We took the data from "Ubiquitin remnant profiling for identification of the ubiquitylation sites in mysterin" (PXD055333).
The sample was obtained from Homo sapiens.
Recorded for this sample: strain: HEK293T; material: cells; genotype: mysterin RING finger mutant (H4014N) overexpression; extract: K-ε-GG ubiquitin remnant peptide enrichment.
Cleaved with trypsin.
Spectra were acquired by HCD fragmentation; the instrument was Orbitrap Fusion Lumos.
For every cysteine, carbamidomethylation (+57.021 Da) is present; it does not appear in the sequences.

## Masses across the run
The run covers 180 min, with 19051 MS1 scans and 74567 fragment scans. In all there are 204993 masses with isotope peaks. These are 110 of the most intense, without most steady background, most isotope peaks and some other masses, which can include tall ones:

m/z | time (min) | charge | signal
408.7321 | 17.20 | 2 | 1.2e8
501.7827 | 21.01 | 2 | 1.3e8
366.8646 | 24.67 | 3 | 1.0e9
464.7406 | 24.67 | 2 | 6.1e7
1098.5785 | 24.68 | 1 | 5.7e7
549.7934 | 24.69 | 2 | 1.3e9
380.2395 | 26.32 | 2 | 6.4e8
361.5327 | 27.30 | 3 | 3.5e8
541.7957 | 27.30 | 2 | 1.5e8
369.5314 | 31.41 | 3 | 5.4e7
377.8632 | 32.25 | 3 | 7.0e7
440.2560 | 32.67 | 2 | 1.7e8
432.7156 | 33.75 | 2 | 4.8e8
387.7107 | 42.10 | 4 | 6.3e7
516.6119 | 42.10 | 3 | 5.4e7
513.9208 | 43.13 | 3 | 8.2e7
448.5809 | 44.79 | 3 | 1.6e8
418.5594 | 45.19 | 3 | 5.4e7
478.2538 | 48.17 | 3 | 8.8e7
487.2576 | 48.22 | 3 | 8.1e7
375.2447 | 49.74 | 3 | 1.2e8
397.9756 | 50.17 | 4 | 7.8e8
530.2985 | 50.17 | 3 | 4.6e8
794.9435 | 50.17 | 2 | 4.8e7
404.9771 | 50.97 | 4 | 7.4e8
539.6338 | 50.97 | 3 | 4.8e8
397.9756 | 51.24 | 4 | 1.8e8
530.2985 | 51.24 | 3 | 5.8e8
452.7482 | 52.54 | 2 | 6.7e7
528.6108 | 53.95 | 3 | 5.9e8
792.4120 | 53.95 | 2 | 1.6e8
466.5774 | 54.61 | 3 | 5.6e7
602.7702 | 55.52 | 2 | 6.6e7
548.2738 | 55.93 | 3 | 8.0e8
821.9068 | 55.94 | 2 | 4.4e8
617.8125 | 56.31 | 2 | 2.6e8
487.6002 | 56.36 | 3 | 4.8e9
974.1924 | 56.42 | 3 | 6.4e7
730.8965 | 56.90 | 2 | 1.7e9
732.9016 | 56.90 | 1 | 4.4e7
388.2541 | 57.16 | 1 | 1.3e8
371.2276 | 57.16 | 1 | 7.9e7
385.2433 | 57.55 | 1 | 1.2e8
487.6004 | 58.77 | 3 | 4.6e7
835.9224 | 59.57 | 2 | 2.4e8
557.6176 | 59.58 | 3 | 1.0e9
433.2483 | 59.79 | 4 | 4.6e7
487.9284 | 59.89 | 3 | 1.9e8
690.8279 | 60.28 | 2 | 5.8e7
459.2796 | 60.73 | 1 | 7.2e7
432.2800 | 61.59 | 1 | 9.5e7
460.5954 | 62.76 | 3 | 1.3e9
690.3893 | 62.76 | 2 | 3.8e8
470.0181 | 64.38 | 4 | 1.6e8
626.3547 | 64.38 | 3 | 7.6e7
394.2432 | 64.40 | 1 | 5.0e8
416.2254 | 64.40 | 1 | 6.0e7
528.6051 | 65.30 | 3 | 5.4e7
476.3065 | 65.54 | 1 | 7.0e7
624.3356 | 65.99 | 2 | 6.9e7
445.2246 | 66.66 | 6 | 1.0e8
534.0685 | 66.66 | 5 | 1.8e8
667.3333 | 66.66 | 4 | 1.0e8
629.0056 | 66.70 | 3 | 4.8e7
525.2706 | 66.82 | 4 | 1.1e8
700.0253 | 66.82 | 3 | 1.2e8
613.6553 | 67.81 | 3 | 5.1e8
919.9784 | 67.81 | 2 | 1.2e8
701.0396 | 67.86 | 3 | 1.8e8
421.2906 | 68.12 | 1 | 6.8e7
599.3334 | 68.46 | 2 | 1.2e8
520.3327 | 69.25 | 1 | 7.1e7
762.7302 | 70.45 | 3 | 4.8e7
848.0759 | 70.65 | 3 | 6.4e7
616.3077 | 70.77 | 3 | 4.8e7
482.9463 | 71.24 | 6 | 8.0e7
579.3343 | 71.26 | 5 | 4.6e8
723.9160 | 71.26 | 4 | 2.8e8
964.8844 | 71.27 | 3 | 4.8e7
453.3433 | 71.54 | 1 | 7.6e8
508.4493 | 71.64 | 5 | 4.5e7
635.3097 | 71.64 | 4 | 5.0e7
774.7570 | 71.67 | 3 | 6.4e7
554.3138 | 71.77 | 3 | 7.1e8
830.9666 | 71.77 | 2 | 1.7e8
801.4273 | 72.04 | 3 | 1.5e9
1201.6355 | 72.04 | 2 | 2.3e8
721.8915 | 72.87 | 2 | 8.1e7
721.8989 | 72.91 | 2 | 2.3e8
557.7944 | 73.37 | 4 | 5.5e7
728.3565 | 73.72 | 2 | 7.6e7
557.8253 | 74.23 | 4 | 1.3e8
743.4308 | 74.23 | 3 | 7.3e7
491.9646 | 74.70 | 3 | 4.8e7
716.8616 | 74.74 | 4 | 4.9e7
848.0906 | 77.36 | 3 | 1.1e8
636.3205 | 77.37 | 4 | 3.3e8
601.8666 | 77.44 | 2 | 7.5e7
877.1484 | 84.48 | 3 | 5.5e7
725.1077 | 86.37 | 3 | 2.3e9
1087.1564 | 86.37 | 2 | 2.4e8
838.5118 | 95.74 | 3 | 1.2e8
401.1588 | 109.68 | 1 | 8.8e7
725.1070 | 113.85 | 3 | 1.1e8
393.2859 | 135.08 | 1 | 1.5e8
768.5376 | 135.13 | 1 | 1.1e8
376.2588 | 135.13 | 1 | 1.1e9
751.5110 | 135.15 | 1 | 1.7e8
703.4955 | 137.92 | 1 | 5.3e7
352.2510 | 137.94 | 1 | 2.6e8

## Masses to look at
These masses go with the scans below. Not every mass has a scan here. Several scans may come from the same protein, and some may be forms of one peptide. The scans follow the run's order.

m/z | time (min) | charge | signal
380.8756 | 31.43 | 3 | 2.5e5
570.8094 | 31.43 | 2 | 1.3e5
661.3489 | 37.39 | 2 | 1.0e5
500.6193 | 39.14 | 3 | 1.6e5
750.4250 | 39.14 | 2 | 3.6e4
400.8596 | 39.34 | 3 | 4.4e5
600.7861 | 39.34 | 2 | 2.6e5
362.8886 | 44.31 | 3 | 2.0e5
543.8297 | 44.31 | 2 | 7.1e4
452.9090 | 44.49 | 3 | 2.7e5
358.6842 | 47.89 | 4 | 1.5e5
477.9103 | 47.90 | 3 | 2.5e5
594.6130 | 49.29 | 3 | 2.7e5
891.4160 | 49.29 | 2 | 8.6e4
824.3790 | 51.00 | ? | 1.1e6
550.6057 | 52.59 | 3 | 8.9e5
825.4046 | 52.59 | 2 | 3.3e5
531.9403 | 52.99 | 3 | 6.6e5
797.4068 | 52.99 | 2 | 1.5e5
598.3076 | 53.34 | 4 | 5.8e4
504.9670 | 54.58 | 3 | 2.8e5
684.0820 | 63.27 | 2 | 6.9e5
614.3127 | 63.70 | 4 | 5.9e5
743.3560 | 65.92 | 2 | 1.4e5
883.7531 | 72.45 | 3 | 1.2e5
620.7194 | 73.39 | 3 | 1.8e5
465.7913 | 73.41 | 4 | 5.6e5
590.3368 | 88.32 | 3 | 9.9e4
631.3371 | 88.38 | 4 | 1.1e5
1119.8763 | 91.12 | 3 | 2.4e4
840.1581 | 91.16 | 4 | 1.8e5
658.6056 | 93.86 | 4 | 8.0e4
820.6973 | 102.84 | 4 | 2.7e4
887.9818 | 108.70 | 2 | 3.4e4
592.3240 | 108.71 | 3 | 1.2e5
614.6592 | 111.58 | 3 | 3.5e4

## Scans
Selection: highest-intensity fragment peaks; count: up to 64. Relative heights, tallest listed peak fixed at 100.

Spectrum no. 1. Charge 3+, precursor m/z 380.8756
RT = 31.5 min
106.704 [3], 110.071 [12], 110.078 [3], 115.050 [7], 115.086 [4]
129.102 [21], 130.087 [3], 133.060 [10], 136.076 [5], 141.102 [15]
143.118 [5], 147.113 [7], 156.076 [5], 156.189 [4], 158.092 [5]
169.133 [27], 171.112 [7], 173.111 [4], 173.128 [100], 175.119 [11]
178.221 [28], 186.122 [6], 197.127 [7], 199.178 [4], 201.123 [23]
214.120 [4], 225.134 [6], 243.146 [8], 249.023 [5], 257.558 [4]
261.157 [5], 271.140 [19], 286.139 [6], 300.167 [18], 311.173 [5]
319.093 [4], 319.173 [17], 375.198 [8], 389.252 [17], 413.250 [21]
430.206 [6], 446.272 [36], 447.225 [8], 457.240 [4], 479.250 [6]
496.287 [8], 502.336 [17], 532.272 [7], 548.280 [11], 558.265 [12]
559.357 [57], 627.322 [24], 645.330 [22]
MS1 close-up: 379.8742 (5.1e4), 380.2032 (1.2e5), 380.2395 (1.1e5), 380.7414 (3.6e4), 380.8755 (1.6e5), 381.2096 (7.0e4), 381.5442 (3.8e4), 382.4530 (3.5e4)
Labelled peaks: 175.119 y1 | 319.173 y3 | 447.225 y4 | 548.280 y5 | 645.330 y6 | 300.167 b2 | 496.287 b4 | 158.092 y1-NH3 | 430.206 y4-NH3 | 627.322 y6-H2O | 375.198 precursor-NH3(3+)
ID: GK[GG]PVPTQGSR (very high, 99%)
From: 2',3'-cyclic-nucleotide 3'-phosphodiesterase (CNP, P09543)

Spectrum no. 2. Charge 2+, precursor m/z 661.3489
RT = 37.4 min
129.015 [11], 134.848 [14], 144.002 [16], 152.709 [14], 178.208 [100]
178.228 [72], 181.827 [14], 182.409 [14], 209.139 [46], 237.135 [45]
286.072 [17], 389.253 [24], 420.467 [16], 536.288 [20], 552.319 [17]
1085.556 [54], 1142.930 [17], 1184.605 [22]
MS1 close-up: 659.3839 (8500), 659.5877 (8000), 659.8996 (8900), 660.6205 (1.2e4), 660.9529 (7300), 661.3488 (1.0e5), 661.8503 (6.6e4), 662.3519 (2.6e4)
Labelled peaks: 389.253 y2 | 552.319 y3 | 1085.556 y8 | 237.135 b2 | 536.288 b5 | 209.139 a2
ID: HVEAVAYYK[GG]K (moderate, 75%); or HVEAVAYYKK[GG] (very low, 15%)
From: Small glutamine-rich tetratricopeptide repeat-containing protein alpha (SGTA, O43765)

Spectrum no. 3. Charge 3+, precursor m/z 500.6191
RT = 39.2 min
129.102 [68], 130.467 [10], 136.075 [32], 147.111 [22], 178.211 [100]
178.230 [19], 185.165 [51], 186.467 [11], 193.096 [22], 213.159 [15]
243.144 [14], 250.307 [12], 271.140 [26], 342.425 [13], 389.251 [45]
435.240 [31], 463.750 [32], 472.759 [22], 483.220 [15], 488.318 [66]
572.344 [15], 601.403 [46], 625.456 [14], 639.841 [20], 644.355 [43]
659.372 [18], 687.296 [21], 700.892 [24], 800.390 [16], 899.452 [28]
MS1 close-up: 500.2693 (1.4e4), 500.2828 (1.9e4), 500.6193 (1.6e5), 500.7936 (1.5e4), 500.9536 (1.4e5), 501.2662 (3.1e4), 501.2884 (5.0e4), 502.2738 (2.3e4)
Labelled peaks: 147.111 y1 | 389.251 y2 | 488.318 y3 | 601.403 y4 | 644.355 y10(2+) | 700.892 y11(2+) | 213.159 b2 | 899.452 b8 | 129.102 y1-H2O | 185.165 a2
ID: VLKEEGNELVK[GG]K (very high, 98%)
From: Mitochondrial import receptor subunit TOM34 (TOMM34, Q15785)

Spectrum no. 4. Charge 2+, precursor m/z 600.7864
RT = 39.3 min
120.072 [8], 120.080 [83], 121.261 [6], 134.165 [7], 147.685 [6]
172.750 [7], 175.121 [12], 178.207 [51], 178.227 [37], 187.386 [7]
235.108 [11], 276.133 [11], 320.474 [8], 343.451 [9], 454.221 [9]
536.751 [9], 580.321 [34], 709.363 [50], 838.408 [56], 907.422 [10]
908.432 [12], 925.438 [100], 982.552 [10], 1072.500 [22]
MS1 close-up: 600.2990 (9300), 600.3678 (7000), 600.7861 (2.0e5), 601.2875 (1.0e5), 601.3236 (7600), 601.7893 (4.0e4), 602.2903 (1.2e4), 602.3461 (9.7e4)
Labelled peaks: 175.121 y1 | 580.321 y3 | 709.363 y4 | 838.408 y5 | 925.438 y6 | 1072.500 y7 | 536.751 y7(2+) | 276.133 b3 | 907.422 y6-H2O | 454.221 y6-H2O(2+) | 235.108 int. FS | 120.080 F immonium
ID: GAFSEEYK[GG]R (very high, 99%)
From: 2',3'-cyclic-nucleotide 3'-phosphodiesterase (CNP, P09543)

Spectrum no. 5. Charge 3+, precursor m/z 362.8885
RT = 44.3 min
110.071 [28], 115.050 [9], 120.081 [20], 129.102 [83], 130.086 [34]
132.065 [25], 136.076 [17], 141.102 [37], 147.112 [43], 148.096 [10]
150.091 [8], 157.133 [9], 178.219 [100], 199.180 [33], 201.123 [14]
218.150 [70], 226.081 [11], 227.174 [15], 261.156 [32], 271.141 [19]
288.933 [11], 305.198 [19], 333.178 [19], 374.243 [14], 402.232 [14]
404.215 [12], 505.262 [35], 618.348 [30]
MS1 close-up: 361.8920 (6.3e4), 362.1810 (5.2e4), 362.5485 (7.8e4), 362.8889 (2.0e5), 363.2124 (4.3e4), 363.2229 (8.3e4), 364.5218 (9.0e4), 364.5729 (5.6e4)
Labelled peaks: 147.112 y1 | 218.150 y2 | 333.178 y3 | 404.215 y4 | 505.262 y5 | 618.348 y6 | 227.174 b2 | 129.102 y1-H2O | 130.086 y1-NH3 | 201.123 y2-NH3 | 199.180 a2
ID: ILK[GG]LTADAK (very high, 99%)
From: COMM domain-containing protein 4 (COMMD4, Q9H0A8)

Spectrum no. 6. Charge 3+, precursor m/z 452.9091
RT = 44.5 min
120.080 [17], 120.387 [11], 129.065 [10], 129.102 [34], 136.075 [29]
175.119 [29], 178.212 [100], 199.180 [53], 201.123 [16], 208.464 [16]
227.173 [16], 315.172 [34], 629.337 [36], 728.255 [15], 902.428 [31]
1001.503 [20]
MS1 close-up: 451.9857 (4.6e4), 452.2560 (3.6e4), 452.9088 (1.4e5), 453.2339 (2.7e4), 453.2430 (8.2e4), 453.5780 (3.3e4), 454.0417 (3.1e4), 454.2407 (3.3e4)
Labelled peaks: 175.119 y1 | 629.337 y4 | 315.172 y4(2+) | 902.428 y7 | 1001.503 y8 | 227.173 b2 | 199.180 a2
ID: IIEVGDTPK[GG]DR (very high, 99%)
From: Protein transport protein Sec61 subunit alpha isoform 1 (SEC61A1, P61619) (or a close relative)

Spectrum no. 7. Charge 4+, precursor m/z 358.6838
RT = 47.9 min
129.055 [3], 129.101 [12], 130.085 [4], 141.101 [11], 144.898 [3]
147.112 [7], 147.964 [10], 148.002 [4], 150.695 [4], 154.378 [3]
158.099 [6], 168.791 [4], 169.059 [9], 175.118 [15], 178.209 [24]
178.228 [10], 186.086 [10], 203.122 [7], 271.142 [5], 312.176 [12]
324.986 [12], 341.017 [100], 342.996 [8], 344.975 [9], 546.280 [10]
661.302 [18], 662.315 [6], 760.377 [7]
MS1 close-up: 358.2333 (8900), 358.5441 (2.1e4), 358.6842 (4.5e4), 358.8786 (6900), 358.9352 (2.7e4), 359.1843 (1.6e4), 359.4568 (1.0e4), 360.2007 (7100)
Labelled peaks: 175.118 y1 | 312.176 y2 | 546.280 y4 | 661.302 y5 | 760.377 y6 | 186.086 b2 | 169.059 b2-NH3
ID: GQLK[GG]MVDSFHR (very high, 99%)
From: Liprin-alpha-1 (PPFIA1, Q13136) (or a close relative)

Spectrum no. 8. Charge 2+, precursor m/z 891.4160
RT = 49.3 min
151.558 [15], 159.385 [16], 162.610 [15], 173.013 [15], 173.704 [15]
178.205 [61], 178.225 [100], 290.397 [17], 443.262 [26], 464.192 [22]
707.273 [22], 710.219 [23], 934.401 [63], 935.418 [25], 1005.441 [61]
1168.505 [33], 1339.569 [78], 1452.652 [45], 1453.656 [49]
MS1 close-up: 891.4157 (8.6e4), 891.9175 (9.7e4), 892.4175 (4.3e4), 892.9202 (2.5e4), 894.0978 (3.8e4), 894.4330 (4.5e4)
Labelled peaks: 464.192 y3 | 707.273 y5 | 934.401 y8 | 1005.441 y9 | 1168.505 y10 | 1339.569 y12 | 1452.652 y13 | 443.262 b3 | 1453.656 y13+i
ID: SK[GG]LGNYAGAVQDCER (very high, 99%)
From: Small glutamine-rich tetratricopeptide repeat-containing protein alpha (SGTA, O43765)

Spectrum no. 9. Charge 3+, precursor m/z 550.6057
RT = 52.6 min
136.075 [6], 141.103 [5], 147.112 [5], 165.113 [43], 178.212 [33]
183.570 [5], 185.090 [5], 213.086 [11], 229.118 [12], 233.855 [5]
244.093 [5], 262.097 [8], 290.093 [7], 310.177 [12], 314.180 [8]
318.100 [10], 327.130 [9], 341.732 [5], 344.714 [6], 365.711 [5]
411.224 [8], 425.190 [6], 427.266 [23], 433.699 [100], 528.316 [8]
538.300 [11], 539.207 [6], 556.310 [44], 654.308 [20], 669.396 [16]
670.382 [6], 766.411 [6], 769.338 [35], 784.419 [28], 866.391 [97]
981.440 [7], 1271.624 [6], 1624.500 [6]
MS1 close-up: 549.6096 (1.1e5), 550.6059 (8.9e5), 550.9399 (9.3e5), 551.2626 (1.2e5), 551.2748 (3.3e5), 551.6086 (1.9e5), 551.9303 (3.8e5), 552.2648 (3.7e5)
Labelled peaks: 147.112 y1 | 310.177 y2 | 411.224 y3 | 654.308 y5 | 769.338 y6 | 866.391 y7 | 433.699 y7(2+) | 314.180 b2 | 427.266 b3 | 556.310 b4 | 669.396 b5 | 784.419 b6 | 425.190 y7-NH3(2+) | 538.300 b4-H2O | 766.411 b6-H2O | 528.316 a4 | 185.090 int. DP-CO | 213.086 int. DP | 229.118 int. LD | 244.093 int. NE | 327.130 int. PDN | 136.075 Y immonium
ID: K[GG]ALELDPDNETYK (very high, 99%)
From: Small glutamine-rich tetratricopeptide repeat-containing protein alpha (SGTA, O43765)

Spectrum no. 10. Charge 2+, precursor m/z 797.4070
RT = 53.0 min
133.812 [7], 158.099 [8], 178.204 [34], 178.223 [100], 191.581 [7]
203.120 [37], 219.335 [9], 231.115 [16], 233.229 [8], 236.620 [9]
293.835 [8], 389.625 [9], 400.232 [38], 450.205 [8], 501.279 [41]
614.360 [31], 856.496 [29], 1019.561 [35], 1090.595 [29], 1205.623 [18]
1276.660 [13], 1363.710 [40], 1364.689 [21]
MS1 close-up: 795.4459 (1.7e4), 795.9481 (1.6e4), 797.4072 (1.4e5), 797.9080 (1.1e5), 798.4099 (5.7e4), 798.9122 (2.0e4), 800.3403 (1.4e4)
Labelled peaks: 400.232 y4 | 501.279 y5 | 614.360 y6 | 856.496 y7 | 1019.561 y8 | 1090.595 y9 | 1205.623 y10 | 1276.660 y11 | 231.115 b2 | 203.120 a2
ID: MVSADAYK[GG]ITPGAR (very high, 99%)
From: 2',3'-cyclic-nucleotide 3'-phosphodiesterase (CNP, P09543)

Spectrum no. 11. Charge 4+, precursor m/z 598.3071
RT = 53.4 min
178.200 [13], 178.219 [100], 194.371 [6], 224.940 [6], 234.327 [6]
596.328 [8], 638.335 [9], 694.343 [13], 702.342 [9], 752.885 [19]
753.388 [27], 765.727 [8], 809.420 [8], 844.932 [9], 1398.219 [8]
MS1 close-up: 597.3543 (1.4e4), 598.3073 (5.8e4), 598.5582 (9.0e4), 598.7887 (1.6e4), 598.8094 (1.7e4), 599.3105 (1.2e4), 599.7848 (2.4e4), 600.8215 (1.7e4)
Labelled peaks: 638.335 y10(2+) | 752.885 y12(2+) | 809.420 y13(2+) | 844.932 y14(2+) | 702.342 b6 | 753.388 y12(2+)+i
ID: ETQETLALTQGK[GG]LHEVGHER (low, 60%)
From: Liprin-alpha-1 (PPFIA1, Q13136), if the peptide is right

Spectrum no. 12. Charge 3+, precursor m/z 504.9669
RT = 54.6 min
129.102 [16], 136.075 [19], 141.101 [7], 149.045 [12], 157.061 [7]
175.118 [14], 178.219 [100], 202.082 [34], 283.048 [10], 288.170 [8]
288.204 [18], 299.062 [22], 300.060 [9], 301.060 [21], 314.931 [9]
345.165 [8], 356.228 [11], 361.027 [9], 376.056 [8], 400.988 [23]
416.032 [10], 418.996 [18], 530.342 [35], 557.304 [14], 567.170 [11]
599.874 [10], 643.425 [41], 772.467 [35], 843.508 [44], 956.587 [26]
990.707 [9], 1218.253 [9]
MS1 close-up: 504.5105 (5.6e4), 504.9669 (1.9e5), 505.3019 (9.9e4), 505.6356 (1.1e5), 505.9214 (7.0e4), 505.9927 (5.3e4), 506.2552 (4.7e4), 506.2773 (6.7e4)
Labelled peaks: 175.118 y1 | 288.204 y2 | 530.342 y3 | 643.425 y4 | 772.467 y5 | 843.508 y6 | 956.587 y7 | 202.082 b2 | 557.304 b4 | 356.228 int. LK[GG]
ID: SNLK[GG]IAELK[GG]LR (high, 90%)
From: Small glutamine-rich tetratricopeptide repeat-containing protein alpha (SGTA, O43765)

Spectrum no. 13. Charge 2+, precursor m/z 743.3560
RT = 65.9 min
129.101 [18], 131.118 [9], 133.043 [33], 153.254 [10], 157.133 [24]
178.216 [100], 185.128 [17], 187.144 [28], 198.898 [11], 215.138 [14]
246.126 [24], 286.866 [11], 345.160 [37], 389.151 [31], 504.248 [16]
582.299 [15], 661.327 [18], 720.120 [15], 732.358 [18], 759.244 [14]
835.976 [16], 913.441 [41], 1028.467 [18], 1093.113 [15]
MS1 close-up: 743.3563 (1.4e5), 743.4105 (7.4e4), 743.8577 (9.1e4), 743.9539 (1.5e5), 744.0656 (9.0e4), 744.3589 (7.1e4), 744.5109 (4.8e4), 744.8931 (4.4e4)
Labelled peaks: 582.299 y4 | 913.441 y7 | 1028.467 y8 | 185.128 b2 | 345.160 b3 | 157.133 a2 | 389.151 int. CID | 661.327 int. PAYSK[GG] | 133.043 C(cam) immonium
ID: AICIDPAYSK[GG]AY (high, 85%)
From: Small glutamine-rich tetratricopeptide repeat-containing protein alpha (SGTA, O43765)

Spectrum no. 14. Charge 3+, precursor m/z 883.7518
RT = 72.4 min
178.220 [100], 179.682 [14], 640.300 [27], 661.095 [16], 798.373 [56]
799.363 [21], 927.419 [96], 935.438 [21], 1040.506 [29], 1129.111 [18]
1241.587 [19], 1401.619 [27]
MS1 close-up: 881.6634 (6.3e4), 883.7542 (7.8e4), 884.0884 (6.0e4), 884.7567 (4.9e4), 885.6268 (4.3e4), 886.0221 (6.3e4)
Labelled peaks: 640.300 y5 | 798.373 y7 | 927.419 y8 | 1040.506 y9 | 1241.587 y11 | 1401.619 y12 | 935.438 b7
ID: AIEK[GG]YSESLLCSNLESATYSNR (high, 90%)
From: Mitochondrial import receptor subunit TOM34 (TOMM34, Q15785)

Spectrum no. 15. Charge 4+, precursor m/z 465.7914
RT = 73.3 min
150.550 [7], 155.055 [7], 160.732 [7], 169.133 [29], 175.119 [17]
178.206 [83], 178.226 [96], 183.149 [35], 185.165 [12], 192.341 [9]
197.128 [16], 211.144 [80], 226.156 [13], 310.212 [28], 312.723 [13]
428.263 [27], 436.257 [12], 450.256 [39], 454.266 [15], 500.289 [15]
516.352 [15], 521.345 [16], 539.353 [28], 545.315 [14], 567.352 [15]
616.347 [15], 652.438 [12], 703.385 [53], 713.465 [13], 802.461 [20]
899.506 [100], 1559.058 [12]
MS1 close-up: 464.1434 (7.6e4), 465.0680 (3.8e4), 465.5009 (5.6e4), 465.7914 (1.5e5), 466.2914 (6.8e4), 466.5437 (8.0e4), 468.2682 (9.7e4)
Labelled peaks: 175.119 y1 | 545.315 y3 | 616.347 y4 | 703.385 y5 | 899.506 y7 | 450.256 y7(2+) | 539.353 b5 | 652.438 b6 | 169.133 b3-H2O(2+) | 521.345 b5-H2O | 310.212 int. PLV
ID: LKLPSIPLVPVSAQK[GG]R (very high, 99%)
From: Mitochondrial import receptor subunit TOM34 (TOMM34, Q15785)

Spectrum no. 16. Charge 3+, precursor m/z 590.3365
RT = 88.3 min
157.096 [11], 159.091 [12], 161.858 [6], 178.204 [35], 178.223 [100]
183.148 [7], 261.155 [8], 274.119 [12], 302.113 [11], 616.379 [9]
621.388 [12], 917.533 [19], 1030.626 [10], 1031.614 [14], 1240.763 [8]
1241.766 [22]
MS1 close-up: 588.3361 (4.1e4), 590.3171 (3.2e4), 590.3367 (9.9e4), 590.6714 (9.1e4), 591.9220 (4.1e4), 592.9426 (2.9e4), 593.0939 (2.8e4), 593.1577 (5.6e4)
Labelled peaks: 261.155 y2 | 616.379 y4 | 917.533 y7 | 1030.626 y8 | 1240.763 y10 | 157.096 b2 | 159.091 W immonium
ID: GVDWAPLLSTLK[GG]INK (high, 90%)
From: Centrosomal protein of 78 kDa (CEP78, Q5JTW2)

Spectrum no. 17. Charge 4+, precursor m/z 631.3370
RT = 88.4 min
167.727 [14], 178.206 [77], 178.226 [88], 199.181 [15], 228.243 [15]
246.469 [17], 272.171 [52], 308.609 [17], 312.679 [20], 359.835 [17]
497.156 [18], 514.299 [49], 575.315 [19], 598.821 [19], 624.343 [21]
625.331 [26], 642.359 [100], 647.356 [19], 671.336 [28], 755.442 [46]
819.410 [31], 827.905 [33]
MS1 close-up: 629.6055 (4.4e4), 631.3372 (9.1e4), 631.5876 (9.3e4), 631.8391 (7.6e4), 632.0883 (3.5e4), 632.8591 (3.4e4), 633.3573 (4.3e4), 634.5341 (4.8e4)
Labelled peaks: 272.171 y2 | 514.299 y4 | 642.359 y5 | 755.442 y6 | 827.905 b14(2+) | 624.343 y5-H2O | 625.331 y5-NH3 | 312.679 y5-H2O(2+)
ID: ALKDYK[GG]SSFADISNLLQIEPR (low, 45%); or ALK[GG]DYKSSFADISNLLQIEPR (low, 45%)
From: Mitochondrial import receptor subunit TOM34 (TOMM34, Q15785)

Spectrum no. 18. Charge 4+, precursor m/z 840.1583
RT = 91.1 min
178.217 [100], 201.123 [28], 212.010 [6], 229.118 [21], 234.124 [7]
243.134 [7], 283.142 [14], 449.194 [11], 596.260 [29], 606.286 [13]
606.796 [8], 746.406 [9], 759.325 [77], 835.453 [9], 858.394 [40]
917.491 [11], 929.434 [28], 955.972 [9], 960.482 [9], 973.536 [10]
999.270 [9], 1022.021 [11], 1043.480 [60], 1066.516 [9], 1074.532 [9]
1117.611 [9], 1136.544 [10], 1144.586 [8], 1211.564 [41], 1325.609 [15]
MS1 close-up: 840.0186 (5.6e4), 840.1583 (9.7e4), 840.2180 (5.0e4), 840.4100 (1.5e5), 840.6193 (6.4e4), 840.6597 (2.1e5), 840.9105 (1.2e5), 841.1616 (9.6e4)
Labelled peaks: 449.194 y3 | 596.260 y4 | 759.325 y5 | 858.394 y6 | 929.434 y7 | 1043.480 y8 | 1211.564 y10 | 606.286 y10(2+) | 1325.609 y11 | 229.118 b2 | 201.123 a2 | 243.134 int. IE | 283.142 int. NPA
ID: VENFEAAVHFYGK[GG]AIELNPANAVYFCNR (high, 90%)
From: Small glutamine-rich tetratricopeptide repeat-containing protein alpha (SGTA, O43765)

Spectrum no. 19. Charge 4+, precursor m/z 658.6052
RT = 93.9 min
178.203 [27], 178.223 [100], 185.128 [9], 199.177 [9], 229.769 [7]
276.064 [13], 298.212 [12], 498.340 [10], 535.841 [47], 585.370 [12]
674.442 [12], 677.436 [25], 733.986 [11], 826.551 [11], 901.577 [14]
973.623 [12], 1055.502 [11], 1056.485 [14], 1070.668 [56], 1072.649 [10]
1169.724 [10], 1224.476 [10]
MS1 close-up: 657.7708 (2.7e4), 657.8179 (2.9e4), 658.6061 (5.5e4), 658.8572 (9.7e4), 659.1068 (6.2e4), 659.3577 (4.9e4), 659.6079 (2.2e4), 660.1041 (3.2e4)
Labelled peaks: 498.340 y4 | 826.551 y7 | 973.623 y8 | 1070.668 y9 | 535.841 y9(2+) | 1169.724 y10 | 585.370 y10(2+) | 677.436 y12(2+) | 733.986 y13(2+) | 276.064 b2 | 185.128 int. AL | 298.212 int. LAL
ID: DCIK[GG]DCTSALALVPFSIKPLLR (high, 90%)
From: Mitochondrial import receptor subunit TOM34 (TOMM34, Q15785)

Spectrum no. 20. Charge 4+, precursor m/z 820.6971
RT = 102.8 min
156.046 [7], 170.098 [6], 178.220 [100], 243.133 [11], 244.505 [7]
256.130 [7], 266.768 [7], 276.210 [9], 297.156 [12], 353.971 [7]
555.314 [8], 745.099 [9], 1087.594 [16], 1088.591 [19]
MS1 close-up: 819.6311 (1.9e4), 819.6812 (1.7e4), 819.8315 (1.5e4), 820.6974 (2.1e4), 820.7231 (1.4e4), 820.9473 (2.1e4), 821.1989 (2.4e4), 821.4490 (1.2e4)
Labelled peaks: 1087.594 y19(2+) | 243.133 b2 | 555.314 b6 | 1088.591 b12-H2O | 256.130 int. PGT | 297.156 int. PAQ
ID: LEVAAAPGTPAQPVAMSLSADK[GG]FQVLLAELK (low, 50%); or LEVAAAPGTPAQPVAMSLSADKFQVLLAELK[GG] (very low, 10%)
From: COMM domain-containing protein 4 (COMMD4, Q9H0A8), if the peptide is right

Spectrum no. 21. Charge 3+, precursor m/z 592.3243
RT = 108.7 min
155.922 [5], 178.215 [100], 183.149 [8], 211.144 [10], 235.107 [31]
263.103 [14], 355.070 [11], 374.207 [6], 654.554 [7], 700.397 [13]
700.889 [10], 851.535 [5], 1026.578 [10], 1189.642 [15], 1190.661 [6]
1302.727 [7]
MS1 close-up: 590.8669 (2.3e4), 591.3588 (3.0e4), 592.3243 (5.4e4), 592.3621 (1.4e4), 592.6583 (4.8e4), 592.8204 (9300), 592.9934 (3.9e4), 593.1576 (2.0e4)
Labelled peaks: 1026.578 y8 | 1189.642 y9 | 1302.727 y10 | 700.397 y11(2+) | 263.103 b2 | 235.107 a2 | 374.207 int. PLY
ID: DFLPLYFGWFLTKK (high, 90%)
From: 2',3'-cyclic-nucleotide 3'-phosphodiesterase (CNP, P09543)

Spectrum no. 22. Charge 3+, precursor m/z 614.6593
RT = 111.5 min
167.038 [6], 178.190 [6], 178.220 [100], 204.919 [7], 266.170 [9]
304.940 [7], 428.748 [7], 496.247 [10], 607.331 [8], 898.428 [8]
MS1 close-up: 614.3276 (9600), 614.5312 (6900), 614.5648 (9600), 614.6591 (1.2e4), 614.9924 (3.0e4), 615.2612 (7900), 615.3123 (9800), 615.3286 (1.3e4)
Labelled peaks: 496.247 y4 | 898.428 y8
ID: ILFLFYFPAAYYASR (low, 60%)
From: Glucose-6-phosphatase 3 (G6PC3, Q9BUM1), if the peptide is right

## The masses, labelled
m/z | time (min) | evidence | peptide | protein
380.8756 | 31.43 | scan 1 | GK[GG]PVPTQGSR | CNP
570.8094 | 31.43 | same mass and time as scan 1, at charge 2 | GK[GG]PVPTQGSR | CNP
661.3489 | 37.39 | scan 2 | HVEAVAYYK[GG]K (site uncertain) | SGTA
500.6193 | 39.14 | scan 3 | VLKEEGNELVK[GG]K | TOMM34
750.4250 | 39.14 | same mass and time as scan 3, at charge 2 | VLKEEGNELVK[GG]K | TOMM34
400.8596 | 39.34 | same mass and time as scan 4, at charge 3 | GAFSEEYK[GG]R | CNP
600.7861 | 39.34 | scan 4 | GAFSEEYK[GG]R | CNP
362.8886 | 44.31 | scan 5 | ILK[GG]LTADAK | COMMD4
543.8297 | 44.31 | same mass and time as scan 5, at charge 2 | ILK[GG]LTADAK | COMMD4
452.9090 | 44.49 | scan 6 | IIEVGDTPK[GG]DR | SEC61A1 (or a close relative)
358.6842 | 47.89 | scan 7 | GQLK[GG]MVDSFHR | PPFIA1 (or a close relative)
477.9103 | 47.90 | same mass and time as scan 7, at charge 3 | GQLK[GG]MVDSFHR | PPFIA1 (or a close relative)
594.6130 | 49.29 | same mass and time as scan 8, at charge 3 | SK[GG]LGNYAGAVQDCER | SGTA
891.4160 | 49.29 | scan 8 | SK[GG]LGNYAGAVQDCER | SGTA
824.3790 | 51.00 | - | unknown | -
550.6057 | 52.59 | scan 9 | K[GG]ALELDPDNETYK | SGTA
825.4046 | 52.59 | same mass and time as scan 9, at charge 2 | K[GG]ALELDPDNETYK | SGTA
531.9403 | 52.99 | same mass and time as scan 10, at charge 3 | MVSADAYK[GG]ITPGAR | CNP
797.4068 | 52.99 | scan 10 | MVSADAYK[GG]ITPGAR | CNP
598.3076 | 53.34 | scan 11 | ETQETLALTQGK[GG]LHEVGHER (uncertain) | PPFIA1, if the peptide is right
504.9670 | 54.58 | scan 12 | SNLK[GG]IAELK[GG]LR | SGTA
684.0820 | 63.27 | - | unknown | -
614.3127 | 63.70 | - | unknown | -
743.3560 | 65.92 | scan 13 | AICIDPAYSK[GG]AY | SGTA
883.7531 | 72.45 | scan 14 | AIEK[GG]YSESLLCSNLESATYSNR | TOMM34
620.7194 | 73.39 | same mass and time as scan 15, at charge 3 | LKLPSIPLVPVSAQK[GG]R | TOMM34
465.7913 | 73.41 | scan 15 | LKLPSIPLVPVSAQK[GG]R | TOMM34
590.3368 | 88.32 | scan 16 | GVDWAPLLSTLK[GG]INK | CEP78
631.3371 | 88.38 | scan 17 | ALKDYK[GG]SSFADISNLLQIEPR (site uncertain) | TOMM34
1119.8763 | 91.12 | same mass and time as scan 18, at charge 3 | VENFEAAVHFYGK[GG]AIELNPANAVYFCNR | SGTA
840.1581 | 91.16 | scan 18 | VENFEAAVHFYGK[GG]AIELNPANAVYFCNR | SGTA
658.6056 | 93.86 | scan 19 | DCIK[GG]DCTSALALVPFSIKPLLR | TOMM34
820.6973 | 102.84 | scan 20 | LEVAAAPGTPAQPVAMSLSADK[GG]FQVLLAELK (only a guess) | COMMD4, if the peptide is right
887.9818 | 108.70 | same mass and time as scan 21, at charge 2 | DFLPLYFGWFLTKK | CNP
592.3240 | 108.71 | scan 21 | DFLPLYFGWFLTKK | CNP
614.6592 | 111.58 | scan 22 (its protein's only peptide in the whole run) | ILFLFYFPAAYYASR (uncertain) | G6PC3, if the peptide is right (rests on one peptide)

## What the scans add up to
- Scans 1, 4, 10 and 21: 4 peptides of 2',3'-cyclic-nucleotide 3'-phosphodiesterase (CNP, P09543). These scans cover residues 80-102, 184-197 and 401-410 of its 421 residues.
- Scans 2, 8, 9, 12, 13 and 18: 6 peptides of Small glutamine-rich tetratricopeptide repeat-containing protein alpha (SGTA, O43765). These scans cover residues 104-131, 136-162 and 175-207 of its 313 residues.
- Scans 3, 14, 15, 17 and 19: 5 peptides of Mitochondrial import receptor subunit TOM34 (TOMM34, Q15785). These scans cover residues 69-90, 142-157, 195-206, 212-233 and 273-293 of its 309 residues.